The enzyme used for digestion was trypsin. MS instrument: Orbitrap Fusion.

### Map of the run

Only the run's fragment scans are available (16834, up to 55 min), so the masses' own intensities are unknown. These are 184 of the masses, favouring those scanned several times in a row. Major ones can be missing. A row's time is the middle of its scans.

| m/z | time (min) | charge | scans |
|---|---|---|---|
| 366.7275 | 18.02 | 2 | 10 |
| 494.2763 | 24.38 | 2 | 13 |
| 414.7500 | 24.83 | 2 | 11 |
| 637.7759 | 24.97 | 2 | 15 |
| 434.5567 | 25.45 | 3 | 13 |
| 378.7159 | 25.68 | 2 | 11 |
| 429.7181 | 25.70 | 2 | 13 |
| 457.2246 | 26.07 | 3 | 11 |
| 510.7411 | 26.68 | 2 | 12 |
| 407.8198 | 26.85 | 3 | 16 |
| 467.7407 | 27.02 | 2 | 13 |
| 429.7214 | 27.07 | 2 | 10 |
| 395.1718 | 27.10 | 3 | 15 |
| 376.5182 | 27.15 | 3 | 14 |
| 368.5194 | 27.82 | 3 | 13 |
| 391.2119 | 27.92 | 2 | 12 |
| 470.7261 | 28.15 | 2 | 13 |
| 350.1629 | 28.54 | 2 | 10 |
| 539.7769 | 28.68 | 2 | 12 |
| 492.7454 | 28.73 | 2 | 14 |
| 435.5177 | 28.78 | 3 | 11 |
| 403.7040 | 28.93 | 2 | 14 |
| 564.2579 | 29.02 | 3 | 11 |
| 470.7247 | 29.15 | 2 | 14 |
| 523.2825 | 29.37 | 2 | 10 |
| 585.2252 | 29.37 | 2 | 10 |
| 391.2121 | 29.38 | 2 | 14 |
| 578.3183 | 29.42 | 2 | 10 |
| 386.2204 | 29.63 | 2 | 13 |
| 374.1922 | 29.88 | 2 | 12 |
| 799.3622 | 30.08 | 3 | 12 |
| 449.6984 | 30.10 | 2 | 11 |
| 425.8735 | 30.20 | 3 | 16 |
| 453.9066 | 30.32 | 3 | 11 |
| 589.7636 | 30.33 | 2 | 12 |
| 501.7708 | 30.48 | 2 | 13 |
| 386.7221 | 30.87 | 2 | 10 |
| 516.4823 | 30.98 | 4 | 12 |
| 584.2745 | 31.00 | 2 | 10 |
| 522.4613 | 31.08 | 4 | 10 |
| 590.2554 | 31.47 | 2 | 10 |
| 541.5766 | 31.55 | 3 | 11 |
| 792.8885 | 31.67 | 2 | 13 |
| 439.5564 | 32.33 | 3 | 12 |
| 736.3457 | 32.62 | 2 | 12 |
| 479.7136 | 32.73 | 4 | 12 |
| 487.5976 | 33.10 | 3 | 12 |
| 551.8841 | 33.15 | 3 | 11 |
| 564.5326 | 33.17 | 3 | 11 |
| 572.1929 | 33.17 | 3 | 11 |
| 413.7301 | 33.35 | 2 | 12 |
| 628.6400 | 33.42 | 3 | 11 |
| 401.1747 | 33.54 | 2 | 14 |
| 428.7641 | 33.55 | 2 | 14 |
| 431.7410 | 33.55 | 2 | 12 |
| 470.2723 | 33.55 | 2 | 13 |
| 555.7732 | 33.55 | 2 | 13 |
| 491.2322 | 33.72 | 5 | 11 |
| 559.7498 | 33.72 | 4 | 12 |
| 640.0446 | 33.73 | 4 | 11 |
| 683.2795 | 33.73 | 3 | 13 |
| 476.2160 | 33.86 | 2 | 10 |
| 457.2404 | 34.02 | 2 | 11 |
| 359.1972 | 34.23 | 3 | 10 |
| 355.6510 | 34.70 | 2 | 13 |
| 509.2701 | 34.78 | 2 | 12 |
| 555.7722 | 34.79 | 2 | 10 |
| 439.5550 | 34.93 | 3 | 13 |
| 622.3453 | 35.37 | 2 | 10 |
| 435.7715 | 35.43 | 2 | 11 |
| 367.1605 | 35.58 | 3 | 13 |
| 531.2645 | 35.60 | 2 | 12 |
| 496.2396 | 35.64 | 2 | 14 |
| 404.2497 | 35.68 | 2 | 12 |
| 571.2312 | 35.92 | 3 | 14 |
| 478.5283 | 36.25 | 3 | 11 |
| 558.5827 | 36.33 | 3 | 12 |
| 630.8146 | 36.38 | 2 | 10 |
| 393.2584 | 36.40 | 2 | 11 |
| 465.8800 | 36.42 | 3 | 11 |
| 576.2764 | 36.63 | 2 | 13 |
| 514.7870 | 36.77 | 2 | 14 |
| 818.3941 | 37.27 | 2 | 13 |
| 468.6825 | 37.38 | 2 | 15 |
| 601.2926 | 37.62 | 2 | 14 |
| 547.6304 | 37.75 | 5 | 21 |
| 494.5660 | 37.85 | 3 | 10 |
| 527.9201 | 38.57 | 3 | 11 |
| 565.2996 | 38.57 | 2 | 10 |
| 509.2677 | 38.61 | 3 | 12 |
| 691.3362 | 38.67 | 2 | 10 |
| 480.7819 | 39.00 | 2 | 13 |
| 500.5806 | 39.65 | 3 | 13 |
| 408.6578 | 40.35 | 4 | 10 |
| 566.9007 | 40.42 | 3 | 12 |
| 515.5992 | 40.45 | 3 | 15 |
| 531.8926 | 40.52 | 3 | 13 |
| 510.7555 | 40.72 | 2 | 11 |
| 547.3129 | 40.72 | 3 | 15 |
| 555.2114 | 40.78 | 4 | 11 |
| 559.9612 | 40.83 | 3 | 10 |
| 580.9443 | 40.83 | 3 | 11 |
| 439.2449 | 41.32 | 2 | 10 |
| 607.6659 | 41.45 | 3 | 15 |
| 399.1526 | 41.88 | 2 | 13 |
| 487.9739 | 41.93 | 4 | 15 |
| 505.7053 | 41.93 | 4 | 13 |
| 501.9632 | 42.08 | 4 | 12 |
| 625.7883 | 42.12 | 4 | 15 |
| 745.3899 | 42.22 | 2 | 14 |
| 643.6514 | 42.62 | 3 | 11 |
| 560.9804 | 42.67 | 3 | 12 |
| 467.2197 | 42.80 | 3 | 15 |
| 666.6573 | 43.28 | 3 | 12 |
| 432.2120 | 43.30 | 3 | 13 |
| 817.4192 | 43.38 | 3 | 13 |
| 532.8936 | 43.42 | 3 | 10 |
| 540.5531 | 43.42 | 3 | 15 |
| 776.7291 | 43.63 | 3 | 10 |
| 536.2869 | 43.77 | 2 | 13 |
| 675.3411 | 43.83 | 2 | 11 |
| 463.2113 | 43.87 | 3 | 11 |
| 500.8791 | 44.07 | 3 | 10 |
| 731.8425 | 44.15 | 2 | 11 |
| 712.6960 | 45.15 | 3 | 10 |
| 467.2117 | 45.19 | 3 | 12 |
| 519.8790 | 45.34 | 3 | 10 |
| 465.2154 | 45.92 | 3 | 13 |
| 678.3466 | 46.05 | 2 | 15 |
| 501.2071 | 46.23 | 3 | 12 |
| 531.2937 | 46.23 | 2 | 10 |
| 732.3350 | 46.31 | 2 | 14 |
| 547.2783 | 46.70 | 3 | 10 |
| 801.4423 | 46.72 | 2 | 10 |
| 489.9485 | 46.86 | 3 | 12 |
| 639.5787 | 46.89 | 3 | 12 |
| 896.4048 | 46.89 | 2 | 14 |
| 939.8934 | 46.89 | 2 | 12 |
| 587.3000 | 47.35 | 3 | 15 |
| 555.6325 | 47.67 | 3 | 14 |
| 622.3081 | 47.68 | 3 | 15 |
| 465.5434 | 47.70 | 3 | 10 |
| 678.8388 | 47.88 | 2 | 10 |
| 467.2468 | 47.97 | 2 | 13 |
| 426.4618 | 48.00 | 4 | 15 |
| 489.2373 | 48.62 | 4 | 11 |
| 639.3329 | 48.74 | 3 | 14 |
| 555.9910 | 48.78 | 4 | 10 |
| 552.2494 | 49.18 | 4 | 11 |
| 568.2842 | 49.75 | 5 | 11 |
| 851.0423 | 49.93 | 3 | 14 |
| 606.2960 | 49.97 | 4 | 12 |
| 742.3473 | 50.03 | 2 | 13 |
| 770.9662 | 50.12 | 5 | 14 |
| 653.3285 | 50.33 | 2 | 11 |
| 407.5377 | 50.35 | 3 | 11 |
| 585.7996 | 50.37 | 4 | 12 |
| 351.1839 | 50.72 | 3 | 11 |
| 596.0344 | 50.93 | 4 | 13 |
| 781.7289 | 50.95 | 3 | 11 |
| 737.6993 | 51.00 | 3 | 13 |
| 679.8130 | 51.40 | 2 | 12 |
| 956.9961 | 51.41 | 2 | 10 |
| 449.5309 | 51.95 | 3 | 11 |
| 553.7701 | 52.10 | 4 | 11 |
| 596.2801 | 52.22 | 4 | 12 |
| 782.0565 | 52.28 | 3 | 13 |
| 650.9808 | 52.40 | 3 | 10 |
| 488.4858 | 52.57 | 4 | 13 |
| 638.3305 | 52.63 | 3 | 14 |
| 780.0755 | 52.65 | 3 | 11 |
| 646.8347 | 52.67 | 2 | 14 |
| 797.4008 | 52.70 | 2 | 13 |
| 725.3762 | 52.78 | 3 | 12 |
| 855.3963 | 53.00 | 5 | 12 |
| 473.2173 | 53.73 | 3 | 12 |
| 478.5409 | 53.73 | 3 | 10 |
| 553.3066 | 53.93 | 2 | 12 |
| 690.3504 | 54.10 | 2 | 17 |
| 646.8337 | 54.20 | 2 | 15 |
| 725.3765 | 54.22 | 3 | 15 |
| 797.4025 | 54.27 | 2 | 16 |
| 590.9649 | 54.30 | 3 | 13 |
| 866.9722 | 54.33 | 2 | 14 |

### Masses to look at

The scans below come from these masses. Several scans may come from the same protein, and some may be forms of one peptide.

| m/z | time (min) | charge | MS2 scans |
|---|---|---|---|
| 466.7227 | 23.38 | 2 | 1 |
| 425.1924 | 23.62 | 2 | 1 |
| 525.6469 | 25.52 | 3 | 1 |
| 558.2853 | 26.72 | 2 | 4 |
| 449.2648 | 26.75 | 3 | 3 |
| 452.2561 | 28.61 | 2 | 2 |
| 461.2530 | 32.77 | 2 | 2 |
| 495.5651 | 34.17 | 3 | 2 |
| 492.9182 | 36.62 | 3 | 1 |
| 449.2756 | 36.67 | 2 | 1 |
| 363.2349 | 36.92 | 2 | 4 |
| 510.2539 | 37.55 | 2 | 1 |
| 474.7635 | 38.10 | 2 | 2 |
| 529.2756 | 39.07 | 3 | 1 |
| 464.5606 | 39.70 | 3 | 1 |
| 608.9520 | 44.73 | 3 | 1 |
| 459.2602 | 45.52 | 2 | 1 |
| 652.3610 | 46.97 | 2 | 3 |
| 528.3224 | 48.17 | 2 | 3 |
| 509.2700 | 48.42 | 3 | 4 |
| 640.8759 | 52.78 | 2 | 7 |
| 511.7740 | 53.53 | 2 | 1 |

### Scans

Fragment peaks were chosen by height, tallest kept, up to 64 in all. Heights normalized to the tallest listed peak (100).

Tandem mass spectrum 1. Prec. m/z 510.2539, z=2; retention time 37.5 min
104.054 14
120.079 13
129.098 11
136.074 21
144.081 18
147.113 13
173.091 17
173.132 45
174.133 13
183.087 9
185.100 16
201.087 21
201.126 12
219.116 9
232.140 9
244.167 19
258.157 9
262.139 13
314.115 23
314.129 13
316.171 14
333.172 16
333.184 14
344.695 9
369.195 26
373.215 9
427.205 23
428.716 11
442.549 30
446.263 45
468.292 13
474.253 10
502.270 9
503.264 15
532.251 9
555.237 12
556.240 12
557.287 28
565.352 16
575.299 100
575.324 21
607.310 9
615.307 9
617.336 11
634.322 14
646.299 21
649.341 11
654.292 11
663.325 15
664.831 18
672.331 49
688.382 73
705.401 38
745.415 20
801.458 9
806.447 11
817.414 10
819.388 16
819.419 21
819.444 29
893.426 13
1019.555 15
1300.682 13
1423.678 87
Interpreted peaks: {"147.113": "y1", "262.139": "y2", "333.172": "y3", "446.263": "y4", "575.299": "y5", "688.382": "y6", "344.695": "y6++", "819.419": "y7", "201.087": "b2", "557.287": "y5-H2O", "314.115": "b3-H2O", "427.205": "b4-H2O", "556.240": "b5-H2O", "173.091": "a2", "104.054": "imm M"}
Proposed sequence: EAMLEIADK
ID confidence: 99%
Competing matches: n/a

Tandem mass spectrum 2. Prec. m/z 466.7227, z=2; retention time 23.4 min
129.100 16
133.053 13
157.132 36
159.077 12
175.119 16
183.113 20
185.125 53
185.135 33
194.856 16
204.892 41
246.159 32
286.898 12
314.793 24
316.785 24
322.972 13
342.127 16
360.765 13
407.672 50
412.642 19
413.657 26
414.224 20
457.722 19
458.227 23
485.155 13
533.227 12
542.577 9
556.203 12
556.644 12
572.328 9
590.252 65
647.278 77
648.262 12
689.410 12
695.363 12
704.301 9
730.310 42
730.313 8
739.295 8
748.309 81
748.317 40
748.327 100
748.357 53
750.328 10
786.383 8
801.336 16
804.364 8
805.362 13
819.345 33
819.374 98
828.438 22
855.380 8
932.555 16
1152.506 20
Interpreted peaks: {"175.119": "y1", "246.159": "y2", "533.227": "y5", "590.252": "y6", "647.278": "y7", "748.327": "y8", "819.345": "y9", "185.125": "b2", "730.310": "y8-H2O", "801.336": "y9-H2O", "157.132": "a2", "457.722": "prec-H2O++"}
Proposed sequence: IATGGGS(fo)DAR
ID confidence: 85%
Competing matches: none of these, 15%

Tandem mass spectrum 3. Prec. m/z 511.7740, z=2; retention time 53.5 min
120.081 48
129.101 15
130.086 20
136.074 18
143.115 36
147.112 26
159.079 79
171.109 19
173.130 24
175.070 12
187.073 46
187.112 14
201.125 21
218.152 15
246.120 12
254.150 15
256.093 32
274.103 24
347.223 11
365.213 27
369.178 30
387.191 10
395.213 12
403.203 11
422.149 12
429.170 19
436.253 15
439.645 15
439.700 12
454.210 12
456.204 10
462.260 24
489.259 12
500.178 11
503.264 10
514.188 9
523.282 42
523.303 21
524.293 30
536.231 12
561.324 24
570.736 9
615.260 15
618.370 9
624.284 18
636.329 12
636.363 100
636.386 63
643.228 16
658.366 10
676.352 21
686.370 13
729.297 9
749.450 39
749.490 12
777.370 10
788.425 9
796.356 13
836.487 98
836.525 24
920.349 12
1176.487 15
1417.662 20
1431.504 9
Interpreted peaks: {"147.112": "y1", "218.152": "y2", "365.213": "y3", "436.253": "y4", "523.282": "y5", "636.363": "y6", "749.450": "y7", "836.487": "y8", "187.073": "b2", "274.103": "b3", "387.191": "b4", "129.101": "y1-H2O", "130.086": "y1-NH3", "201.125": "y2-NH3", "618.370": "y6-H2O", "256.093": "b3-H2O", "369.178": "b4-H2O", "159.079": "a2", "503.264": "prec-NH3++", "120.081": "imm F"}
Proposed sequence: DASLLSAFAK
ID confidence: 99%
Competing matches: n/a

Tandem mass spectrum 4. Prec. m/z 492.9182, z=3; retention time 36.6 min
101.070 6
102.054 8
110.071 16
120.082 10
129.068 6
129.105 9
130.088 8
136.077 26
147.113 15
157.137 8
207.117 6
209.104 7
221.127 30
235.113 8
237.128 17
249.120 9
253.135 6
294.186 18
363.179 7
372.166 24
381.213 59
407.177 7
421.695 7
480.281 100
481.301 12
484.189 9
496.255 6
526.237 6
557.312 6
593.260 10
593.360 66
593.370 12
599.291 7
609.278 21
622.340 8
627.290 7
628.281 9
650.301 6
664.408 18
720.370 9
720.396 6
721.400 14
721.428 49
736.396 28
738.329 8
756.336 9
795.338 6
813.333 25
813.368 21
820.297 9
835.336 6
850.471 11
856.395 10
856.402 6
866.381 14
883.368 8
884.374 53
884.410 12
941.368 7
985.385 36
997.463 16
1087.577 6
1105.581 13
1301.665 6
Interpreted peaks: {"147.113": "y1", "294.186": "y2", "381.213": "y3", "480.281": "y4", "593.370": "y5", "664.408": "y6", "721.428": "y7", "850.471": "y8", "1105.581": "y11", "372.166": "b3", "235.113": "b4++", "526.237": "b5", "627.290": "b6", "756.336": "b7", "813.368": "b8", "407.177": "b8++", "884.374": "b9", "997.463": "b10", "130.088": "y1-NH3", "496.255": "y10-NH3++", "1087.577": "y11-H2O", "609.278": "b6-H2O", "738.329": "b7-H2O", "795.338": "b8-H2O", "866.381": "b9-H2O", "599.291": "a6", "856.395": "a9", "209.104": "int. AH", "363.179": "int. AHPG", "102.054": "imm E", "110.071": "imm H", "120.082": "imm F", "136.077": "imm Y"}
Proposed sequence: YAHPGTEGAIVSFK
ID confidence: 99%
Competing matches: n/a

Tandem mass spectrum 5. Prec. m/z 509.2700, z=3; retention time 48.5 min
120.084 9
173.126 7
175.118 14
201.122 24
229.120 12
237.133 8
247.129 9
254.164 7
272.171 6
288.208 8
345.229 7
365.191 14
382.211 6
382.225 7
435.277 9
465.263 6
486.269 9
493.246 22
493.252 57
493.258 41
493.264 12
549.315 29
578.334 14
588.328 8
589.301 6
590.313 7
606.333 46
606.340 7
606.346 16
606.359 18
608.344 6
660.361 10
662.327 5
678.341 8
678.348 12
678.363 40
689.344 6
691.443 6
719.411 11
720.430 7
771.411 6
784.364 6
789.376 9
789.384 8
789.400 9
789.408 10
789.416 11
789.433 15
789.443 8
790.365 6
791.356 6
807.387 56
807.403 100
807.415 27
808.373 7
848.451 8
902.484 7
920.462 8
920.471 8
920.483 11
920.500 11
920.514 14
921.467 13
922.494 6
Interpreted peaks: {"175.118": "y1", "288.208": "y2", "435.277": "y3", "549.315": "y4", "678.363": "y5", "807.403": "y6", "920.483": "y7", "237.133": "b2", "365.191": "b3", "493.252": "b4", "247.129": "b4++", "606.333": "b5", "719.411": "b6", "848.451": "b7", "789.384": "y6-H2O", "790.365": "y6-NH3", "902.484": "y7-H2O", "588.328": "b5-H2O", "589.301": "b5-NH3"}
Proposed sequence: HVQQLLEENFLR
ID confidence: 99%
Competing matches: n/a

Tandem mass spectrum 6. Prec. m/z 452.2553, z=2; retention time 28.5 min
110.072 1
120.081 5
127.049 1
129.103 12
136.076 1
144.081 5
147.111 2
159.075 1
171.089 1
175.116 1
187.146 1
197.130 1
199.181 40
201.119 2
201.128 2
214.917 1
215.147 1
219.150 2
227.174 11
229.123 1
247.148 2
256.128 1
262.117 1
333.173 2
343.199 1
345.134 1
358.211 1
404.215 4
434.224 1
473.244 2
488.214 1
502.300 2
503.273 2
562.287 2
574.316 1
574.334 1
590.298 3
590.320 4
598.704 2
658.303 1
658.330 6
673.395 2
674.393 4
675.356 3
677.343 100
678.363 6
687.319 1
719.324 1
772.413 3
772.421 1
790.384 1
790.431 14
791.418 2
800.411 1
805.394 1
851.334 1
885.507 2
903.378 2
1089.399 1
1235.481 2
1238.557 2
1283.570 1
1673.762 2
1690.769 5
Interpreted peaks: {"147.111": "y1", "333.173": "y3", "404.215": "y4", "503.273": "y5", "590.320": "y6", "677.343": "y7", "790.431": "y8", "227.174": "b2", "129.103": "y1-H2O", "772.421": "y8-H2O", "199.181": "a2"}
Proposed sequence: LLSSVAGEK
ID confidence: 99%
Competing matches: n/a

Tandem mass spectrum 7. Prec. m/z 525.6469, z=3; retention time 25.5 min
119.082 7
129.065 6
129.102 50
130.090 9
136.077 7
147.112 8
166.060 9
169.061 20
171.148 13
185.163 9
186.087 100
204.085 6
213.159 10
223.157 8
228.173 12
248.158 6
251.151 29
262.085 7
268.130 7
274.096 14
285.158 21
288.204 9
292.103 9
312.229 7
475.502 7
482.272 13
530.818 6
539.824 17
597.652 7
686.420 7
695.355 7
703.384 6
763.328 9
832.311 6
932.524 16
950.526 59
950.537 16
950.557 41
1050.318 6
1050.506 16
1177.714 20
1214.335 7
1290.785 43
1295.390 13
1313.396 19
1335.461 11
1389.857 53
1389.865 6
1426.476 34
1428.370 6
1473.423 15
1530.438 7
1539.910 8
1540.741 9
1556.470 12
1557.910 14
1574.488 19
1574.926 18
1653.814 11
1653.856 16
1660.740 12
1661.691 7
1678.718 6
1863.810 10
Interpreted peaks: {"147.112": "y1", "248.158": "y2", "482.272": "y4", "950.537": "y9", "539.824": "y10++", "1177.714": "y11", "1290.785": "y12", "1389.857": "y13", "186.087": "b2", "285.158": "b3", "129.102": "y1-H2O", "932.524": "y9-H2O", "530.818": "y10-H2O++", "686.420": "y13-H2O++", "169.061": "b2-NH3", "268.130": "b3-NH3", "1574.926": "prec", "312.229": "int. VLV"}
Proposed sequence: GQVLVKPGSVKPHTK
ID confidence: 99%
Competing matches: n/a

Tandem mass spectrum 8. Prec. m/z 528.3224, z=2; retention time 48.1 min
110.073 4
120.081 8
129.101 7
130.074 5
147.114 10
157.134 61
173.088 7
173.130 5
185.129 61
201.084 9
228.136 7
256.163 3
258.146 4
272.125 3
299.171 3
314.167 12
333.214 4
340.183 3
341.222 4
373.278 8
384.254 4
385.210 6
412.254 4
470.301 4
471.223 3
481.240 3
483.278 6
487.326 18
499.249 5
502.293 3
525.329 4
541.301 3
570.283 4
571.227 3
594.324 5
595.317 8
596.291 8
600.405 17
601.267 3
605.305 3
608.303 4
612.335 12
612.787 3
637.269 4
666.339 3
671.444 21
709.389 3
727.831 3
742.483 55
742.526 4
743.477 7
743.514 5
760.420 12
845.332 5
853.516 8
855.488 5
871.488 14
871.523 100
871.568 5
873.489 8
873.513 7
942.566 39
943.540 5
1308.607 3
Interpreted peaks: {"147.114": "y1", "373.278": "y3", "487.326": "y4", "600.405": "y5", "671.444": "y6", "742.483": "y7", "871.523": "y8", "942.566": "y9", "185.129": "b2", "314.167": "b3", "385.210": "b4", "129.101": "y1-H2O", "470.301": "y4-NH3", "853.516": "y8-H2O", "666.339": "b7-NH3", "157.134": "a2", "228.136": "int. LN", "272.125": "int. AEA", "299.171": "int. ALN"}
Proposed sequence: LAEAALNLIK
ID confidence: 99%
Competing matches: n/a
Another precursor seems to contribute: ALLNELASVK (2+), giving y3 333.214, b4 412.254, b5 541.301, y7 760.420

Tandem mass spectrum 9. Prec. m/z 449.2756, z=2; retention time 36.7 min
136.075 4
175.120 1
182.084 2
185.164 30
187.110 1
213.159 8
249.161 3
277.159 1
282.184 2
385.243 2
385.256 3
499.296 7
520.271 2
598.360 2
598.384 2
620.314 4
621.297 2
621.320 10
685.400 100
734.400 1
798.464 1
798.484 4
Interpreted peaks: {"175.120": "y1", "385.256": "y3", "499.296": "y4", "598.360": "y5", "685.400": "y6", "798.484": "y7", "213.159": "b2", "282.184": "b3-H2O", "185.164": "a2", "187.110": "int. SV"}
Proposed sequence: VISVNPLR
ID confidence: 99%
Competing matches: n/a

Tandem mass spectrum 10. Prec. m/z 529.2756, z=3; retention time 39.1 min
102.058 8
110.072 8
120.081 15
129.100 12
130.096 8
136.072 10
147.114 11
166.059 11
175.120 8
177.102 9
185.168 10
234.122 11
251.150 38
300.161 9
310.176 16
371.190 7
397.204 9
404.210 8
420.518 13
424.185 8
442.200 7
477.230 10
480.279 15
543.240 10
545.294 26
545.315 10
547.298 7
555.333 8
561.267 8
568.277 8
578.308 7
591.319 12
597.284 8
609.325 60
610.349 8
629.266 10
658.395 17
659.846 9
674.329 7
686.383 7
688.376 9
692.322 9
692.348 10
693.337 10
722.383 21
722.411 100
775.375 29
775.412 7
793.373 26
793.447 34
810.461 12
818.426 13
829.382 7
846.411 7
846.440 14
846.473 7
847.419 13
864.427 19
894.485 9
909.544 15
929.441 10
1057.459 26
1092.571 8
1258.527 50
Interpreted peaks: {"147.114": "y1", "310.176": "y2", "480.279": "y4", "609.325": "y5", "722.411": "y6", "793.447": "y7", "894.485": "y8", "251.150": "b2", "692.348": "b6", "793.373": "b7", "864.427": "b8", "591.319": "y5-H2O", "1092.571": "y10-NH3", "674.329": "b6-H2O", "775.375": "b7-H2O", "846.411": "b8-H2O", "371.190": "int. ALEG", "543.240": "int. PETNT", "110.072": "imm H"}
Proposed sequence: IHPETNTALEGLYK
ID confidence: 99%
Competing matches: n/a

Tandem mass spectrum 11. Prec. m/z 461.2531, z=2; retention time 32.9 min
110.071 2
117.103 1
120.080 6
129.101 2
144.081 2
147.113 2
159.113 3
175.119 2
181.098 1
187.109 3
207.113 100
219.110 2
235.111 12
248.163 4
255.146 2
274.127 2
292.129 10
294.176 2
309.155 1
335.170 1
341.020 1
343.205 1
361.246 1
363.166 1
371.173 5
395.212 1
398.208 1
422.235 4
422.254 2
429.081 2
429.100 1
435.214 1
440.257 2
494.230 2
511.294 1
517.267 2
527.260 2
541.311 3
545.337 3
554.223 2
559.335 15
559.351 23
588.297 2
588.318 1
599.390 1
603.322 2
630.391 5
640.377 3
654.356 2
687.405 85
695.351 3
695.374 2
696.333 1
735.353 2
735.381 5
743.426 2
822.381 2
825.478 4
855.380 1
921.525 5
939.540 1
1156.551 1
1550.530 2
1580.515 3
Interpreted peaks: {"147.113": "y1", "248.163": "y2", "361.246": "y3", "559.351": "y5", "630.391": "y6", "687.405": "y7", "235.111": "b2", "292.129": "b3", "363.166": "b4", "207.113": "a2", "120.080": "imm F"}
Proposed sequence: SFGAPTITK
ID confidence: 99%
Competing matches: n/a

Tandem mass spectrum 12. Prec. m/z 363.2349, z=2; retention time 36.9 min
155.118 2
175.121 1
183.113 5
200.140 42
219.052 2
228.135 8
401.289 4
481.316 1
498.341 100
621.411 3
Interpreted peaks: no assignments
Proposed sequence: no reliable match

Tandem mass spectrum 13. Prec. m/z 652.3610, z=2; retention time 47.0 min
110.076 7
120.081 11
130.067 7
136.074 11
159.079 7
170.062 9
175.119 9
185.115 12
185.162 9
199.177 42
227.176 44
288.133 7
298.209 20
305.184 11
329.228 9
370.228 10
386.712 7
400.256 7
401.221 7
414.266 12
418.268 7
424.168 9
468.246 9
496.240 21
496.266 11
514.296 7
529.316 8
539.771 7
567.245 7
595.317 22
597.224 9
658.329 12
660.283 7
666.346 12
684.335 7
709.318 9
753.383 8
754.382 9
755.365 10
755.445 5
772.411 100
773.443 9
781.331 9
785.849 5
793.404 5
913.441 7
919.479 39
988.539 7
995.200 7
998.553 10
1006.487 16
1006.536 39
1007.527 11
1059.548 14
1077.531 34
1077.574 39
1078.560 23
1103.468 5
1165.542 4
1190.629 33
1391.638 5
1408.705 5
Interpreted peaks: {"305.184": "y3", "418.268": "y4", "772.411": "y7", "386.712": "y7++", "919.479": "y8", "1006.536": "y9", "1077.574": "y10", "1190.629": "y11", "227.176": "b2", "298.209": "b3", "400.256": "y4-H2O", "658.329": "y6-NH3", "1059.548": "y10-H2O", "514.296": "b5-H2O", "199.177": "a2", "468.246": "int. PEQL", "120.081": "imm F"}
Proposed sequence: ILASFPEQLGTK
ID confidence: 99%
Competing matches: n/a

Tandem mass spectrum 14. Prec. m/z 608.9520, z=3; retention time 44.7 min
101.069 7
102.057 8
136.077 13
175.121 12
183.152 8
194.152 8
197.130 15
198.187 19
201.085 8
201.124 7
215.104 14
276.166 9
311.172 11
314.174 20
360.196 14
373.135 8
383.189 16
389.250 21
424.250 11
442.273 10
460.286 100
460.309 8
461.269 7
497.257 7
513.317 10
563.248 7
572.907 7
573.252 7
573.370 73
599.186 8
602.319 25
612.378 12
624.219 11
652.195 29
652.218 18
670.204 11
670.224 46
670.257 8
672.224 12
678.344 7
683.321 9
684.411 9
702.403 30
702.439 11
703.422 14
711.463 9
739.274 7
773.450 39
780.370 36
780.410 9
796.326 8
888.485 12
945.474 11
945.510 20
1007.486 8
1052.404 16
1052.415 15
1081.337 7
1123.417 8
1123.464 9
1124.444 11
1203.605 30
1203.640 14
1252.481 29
Interpreted peaks: {"175.121": "y1", "276.166": "y2", "389.250": "y3", "460.286": "y4", "573.370": "y5", "702.403": "y6", "773.450": "y7", "888.485": "y8", "945.510": "y9", "599.186": "b5", "670.224": "b6", "1052.415": "b10", "1123.464": "b11", "1252.481": "b12", "442.273": "y4-H2O", "684.411": "y6-H2O", "652.218": "b6-H2O", "102.057": "a1", "201.085": "int. AE", "373.135": "int. GDAE", "383.189": "int. PLGD"}
Proposed sequence: EDC(cam)HGAPLGDAEIALTR
ID confidence: 99%
Competing matches: n/a

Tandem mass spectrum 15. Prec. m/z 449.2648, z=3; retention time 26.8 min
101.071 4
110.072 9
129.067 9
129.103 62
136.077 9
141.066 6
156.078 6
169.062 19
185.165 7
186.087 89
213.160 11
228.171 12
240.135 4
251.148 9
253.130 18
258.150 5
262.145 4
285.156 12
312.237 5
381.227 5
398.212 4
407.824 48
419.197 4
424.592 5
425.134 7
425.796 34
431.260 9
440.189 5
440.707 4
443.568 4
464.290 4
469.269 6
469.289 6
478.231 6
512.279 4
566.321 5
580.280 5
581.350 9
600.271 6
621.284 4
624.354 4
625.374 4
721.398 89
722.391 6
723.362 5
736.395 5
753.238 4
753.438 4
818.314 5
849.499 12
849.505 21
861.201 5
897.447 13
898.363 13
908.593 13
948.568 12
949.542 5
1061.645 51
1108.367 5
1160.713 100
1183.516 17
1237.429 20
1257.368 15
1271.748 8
Against scan 7, the neutral mass is about 229.15 Da lighter. Recurring here: scan 7's b2 and b3. Shifted by that mass: scan 7's y4 to 253.130 (y2 here), y9 to 721.398 (y7 here), y11 to 948.568 (y9 here), y12 to 1061.645 (y10 here), y13 to 1160.713 (y11 here).
Interpreted peaks: {"156.078": "y1", "253.130": "y2", "381.227": "y3", "624.354": "y6", "721.398": "y7", "849.499": "y8", "948.568": "y9", "1061.645": "y10", "1160.713": "y11", "186.087": "b2", "285.156": "b3", "1271.748": "y12-NH3", "169.062": "b2-NH3", "185.165": "int. VL-CO", "213.160": "int. VL", "228.171": "int. VK", "101.071": "imm Q", "110.072": "imm H"}
Proposed sequence: GQVLVKPGSVKPH
ID confidence: 99%
Competing matches: n/a

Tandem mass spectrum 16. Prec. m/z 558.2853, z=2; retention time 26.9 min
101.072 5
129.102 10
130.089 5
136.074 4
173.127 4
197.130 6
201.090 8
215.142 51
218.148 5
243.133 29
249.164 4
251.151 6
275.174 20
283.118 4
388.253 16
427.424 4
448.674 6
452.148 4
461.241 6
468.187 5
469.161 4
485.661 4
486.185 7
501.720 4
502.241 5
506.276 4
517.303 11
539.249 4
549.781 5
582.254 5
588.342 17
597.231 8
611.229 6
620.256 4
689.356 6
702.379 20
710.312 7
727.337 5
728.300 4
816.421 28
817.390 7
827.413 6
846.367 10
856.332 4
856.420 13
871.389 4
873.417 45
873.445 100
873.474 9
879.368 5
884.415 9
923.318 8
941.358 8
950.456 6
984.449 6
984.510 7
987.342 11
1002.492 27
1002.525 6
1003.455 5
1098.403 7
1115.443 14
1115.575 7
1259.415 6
Interpreted peaks: {"218.148": "y2", "275.174": "y3", "388.253": "y4", "517.303": "y5", "588.342": "y6", "702.379": "y7", "816.421": "y8", "873.445": "y9", "1002.492": "y10", "243.133": "b2", "129.102": "y1-H2O", "856.420": "y9-NH3", "582.254": "b6-NH3", "710.312": "b7-H2O", "215.142": "a2", "549.781": "prec-NH3++", "1115.575": "prec"}
Proposed sequence: LEGNNAELGAK
ID confidence: 99%
Competing matches: n/a

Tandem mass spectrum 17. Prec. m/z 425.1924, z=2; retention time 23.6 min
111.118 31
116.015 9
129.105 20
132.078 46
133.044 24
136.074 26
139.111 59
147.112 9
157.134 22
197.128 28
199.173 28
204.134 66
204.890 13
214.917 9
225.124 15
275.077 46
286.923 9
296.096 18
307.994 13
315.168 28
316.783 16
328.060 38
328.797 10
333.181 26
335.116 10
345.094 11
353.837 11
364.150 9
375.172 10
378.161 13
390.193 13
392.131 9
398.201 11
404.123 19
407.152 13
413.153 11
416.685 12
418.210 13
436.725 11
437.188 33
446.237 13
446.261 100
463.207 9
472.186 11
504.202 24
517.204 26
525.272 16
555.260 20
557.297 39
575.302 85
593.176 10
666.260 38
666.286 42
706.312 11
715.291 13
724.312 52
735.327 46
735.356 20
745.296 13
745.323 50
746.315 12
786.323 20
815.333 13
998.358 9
Interpreted peaks: {"147.112": "y1", "204.134": "y2", "333.181": "y3", "446.261": "y4", "575.302": "y5", "735.327": "y6", "275.077": "b2", "404.123": "b3", "517.204": "b4", "315.168": "y3-H2O", "557.297": "y5-H2O", "416.685": "prec-NH3++"}
Proposed sequence: NC(cam)EIEGK
ID confidence: 90%
Competing matches: n/a

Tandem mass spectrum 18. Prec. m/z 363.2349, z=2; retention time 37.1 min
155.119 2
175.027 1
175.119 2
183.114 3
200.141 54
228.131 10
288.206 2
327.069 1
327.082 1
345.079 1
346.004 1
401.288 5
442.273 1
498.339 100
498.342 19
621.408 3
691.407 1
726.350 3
Interpreted peaks: no assignments
Proposed sequence: unassigned

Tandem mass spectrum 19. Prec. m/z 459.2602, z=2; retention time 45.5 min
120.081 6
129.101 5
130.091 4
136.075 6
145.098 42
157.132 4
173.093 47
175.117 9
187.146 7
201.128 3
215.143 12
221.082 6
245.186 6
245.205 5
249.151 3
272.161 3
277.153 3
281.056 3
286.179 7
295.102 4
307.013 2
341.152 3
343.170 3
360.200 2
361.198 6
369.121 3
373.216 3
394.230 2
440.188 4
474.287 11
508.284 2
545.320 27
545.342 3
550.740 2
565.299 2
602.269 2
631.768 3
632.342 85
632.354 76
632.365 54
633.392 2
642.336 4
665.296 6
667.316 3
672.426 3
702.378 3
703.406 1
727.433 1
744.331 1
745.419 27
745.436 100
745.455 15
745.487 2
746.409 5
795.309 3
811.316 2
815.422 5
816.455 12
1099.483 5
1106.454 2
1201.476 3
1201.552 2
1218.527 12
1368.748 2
Interpreted peaks: {"175.117": "y1", "361.198": "y2", "474.287": "y3", "545.320": "y4", "632.354": "y5", "745.436": "y6", "173.093": "b2", "286.179": "b3", "373.216": "b4", "727.433": "y6-H2O", "145.098": "a2", "272.161": "int. AIS"}
Proposed sequence: TAISALWR
ID confidence: 99%
Competing matches: n/a

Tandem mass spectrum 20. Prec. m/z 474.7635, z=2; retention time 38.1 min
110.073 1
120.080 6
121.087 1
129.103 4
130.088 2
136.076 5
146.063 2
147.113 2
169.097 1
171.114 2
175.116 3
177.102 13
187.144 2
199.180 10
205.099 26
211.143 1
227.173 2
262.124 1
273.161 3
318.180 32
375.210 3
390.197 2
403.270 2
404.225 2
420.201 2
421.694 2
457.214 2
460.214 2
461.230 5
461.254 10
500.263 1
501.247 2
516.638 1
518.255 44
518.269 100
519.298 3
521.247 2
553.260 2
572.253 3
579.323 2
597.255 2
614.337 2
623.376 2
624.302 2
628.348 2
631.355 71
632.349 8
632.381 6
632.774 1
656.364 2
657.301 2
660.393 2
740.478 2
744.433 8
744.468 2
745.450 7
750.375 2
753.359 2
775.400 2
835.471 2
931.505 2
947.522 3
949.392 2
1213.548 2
Interpreted peaks: {"175.116": "y1", "404.225": "y4", "461.254": "y5", "518.269": "y6", "631.355": "y7", "744.433": "y8", "205.099": "b2", "318.180": "b3", "500.263": "y6-H2O", "501.247": "y6-NH3", "614.337": "y7-NH3", "628.348": "b7-H2O", "177.102": "a2", "171.114": "int. IG", "199.180": "int. LI-CO", "227.173": "int. LI", "120.080": "imm F"}
Proposed sequence: GFLIGGTAGR
ID confidence: 99%
Competing matches: n/a

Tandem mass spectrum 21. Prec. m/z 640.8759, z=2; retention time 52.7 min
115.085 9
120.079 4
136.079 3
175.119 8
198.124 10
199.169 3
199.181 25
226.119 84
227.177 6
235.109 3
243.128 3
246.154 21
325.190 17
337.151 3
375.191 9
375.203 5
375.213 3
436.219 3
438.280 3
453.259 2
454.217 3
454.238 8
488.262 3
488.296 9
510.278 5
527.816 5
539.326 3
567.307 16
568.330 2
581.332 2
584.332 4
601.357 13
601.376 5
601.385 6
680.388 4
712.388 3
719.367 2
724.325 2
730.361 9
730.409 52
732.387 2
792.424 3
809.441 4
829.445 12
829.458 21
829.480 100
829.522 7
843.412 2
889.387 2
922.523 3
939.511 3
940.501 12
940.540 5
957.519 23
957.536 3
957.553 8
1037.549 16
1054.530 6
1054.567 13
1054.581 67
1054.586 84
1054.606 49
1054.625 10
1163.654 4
Interpreted peaks: {"175.119": "y1", "246.154": "y2", "375.203": "y3", "601.376": "y5", "730.409": "y6", "829.480": "y7", "957.536": "y8", "1054.586": "y9", "584.332": "y10++", "227.177": "b2", "680.388": "b6", "712.388": "y6-H2O", "939.511": "y8-H2O", "940.501": "y8-NH3", "1037.549": "y9-NH3", "199.181": "a2", "198.124": "int. PQ-CO", "226.119": "int. PQ"}
Proposed sequence: LLPQVELIEAR
ID confidence: 99%
Competing matches: n/a

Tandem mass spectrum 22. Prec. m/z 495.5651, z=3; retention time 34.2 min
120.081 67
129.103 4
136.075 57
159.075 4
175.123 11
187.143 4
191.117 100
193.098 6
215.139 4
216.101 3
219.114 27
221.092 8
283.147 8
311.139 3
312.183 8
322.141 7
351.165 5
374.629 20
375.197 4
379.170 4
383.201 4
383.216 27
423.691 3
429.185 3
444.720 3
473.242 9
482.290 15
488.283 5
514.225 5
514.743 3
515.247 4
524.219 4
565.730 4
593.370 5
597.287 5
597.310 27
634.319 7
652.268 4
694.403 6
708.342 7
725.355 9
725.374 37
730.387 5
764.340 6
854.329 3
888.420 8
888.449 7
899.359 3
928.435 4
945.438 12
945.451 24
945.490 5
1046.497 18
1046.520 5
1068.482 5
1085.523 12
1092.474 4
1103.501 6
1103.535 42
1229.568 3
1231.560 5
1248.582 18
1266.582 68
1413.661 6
Interpreted peaks: {"312.183": "y2", "383.216": "y3", "482.290": "y4", "597.310": "y5", "725.374": "y6", "888.420": "y7", "444.720": "y7++", "945.451": "y8", "1046.497": "y9", "1103.535": "y10", "1266.582": "y11", "1413.661": "y12", "219.114": "b2", "708.342": "y6-NH3", "928.435": "y8-NH3", "514.743": "y9-H2O++", "515.247": "y9-NH3++", "1085.523": "y10-H2O", "1248.582": "y11-H2O", "191.117": "a2", "193.098": "int. YG-CO", "221.092": "int. YG", "283.147": "int. FY-CO", "311.139": "int. FY", "322.141": "int. YGT", "120.081": "imm F", "136.075": "imm Y"}
Proposed sequence: AFYGTGYQDVAHR
ID confidence: 99%
Competing matches: n/a

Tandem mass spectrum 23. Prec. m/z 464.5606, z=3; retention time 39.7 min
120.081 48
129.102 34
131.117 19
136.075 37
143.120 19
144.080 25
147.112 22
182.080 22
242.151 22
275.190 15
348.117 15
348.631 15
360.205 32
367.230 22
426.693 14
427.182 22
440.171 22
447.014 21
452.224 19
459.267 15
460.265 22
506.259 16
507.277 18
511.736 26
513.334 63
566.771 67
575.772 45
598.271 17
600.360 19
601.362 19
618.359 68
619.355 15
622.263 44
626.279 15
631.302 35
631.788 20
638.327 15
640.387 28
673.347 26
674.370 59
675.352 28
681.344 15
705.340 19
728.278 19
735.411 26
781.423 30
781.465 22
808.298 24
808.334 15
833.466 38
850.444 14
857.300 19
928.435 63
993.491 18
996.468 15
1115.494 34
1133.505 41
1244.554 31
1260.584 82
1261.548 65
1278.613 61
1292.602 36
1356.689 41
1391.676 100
Interpreted peaks: {"147.112": "y1", "513.334": "y5", "850.444": "y8", "511.736": "y10++", "575.772": "y11++", "1278.613": "y12", "242.151": "b2", "129.102": "y1-H2O", "1133.505": "y11-NH3", "566.771": "y11-H2O++", "1260.584": "y12-H2O", "631.302": "y12-NH3++", "1391.676": "prec", "367.230": "int. PGVL"}
Proposed sequence: LQQGDDLAPGVLK + a calcium ion in place of two protons (+37.947 Da) (site open)
ID confidence: 90%
Competing matches: n/a

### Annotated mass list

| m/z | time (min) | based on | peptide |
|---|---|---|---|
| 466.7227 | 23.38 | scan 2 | IATGGGS(fo)DAR |
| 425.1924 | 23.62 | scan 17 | NC(cam)EIEGK |
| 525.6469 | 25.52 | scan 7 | GQVLVKPGSVKPHTK |
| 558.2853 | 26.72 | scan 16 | LEGNNAELGAK |
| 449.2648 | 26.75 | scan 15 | GQVLVKPGSVKPH |
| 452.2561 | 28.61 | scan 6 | LLSSVAGEK |
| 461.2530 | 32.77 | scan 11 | SFGAPTITK |
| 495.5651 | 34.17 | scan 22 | AFYGTGYQDVAHR |
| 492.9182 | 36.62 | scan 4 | YAHPGTEGAIVSFK |
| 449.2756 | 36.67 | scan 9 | VISVNPLR |
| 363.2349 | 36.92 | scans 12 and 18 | unknown |
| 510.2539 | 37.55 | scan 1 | EAMLEIADK |
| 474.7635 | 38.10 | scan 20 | GFLIGGTAGR |
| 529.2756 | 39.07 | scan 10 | IHPETNTALEGLYK |
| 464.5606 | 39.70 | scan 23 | LQQGDDLAPGVLK + a calcium ion in place of two protons (+37.947 Da) (site open) |
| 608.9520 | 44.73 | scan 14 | EDC(cam)HGAPLGDAEIALTR |
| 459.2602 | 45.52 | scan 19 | TAISALWR |
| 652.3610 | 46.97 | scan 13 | ILASFPEQLGTK |
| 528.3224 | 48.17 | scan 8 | LAEAALNLIK |
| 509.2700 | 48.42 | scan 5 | HVQQLLEENFLR |
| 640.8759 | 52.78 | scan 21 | LLPQVELIEAR |
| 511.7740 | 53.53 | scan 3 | DASLLSAFAK |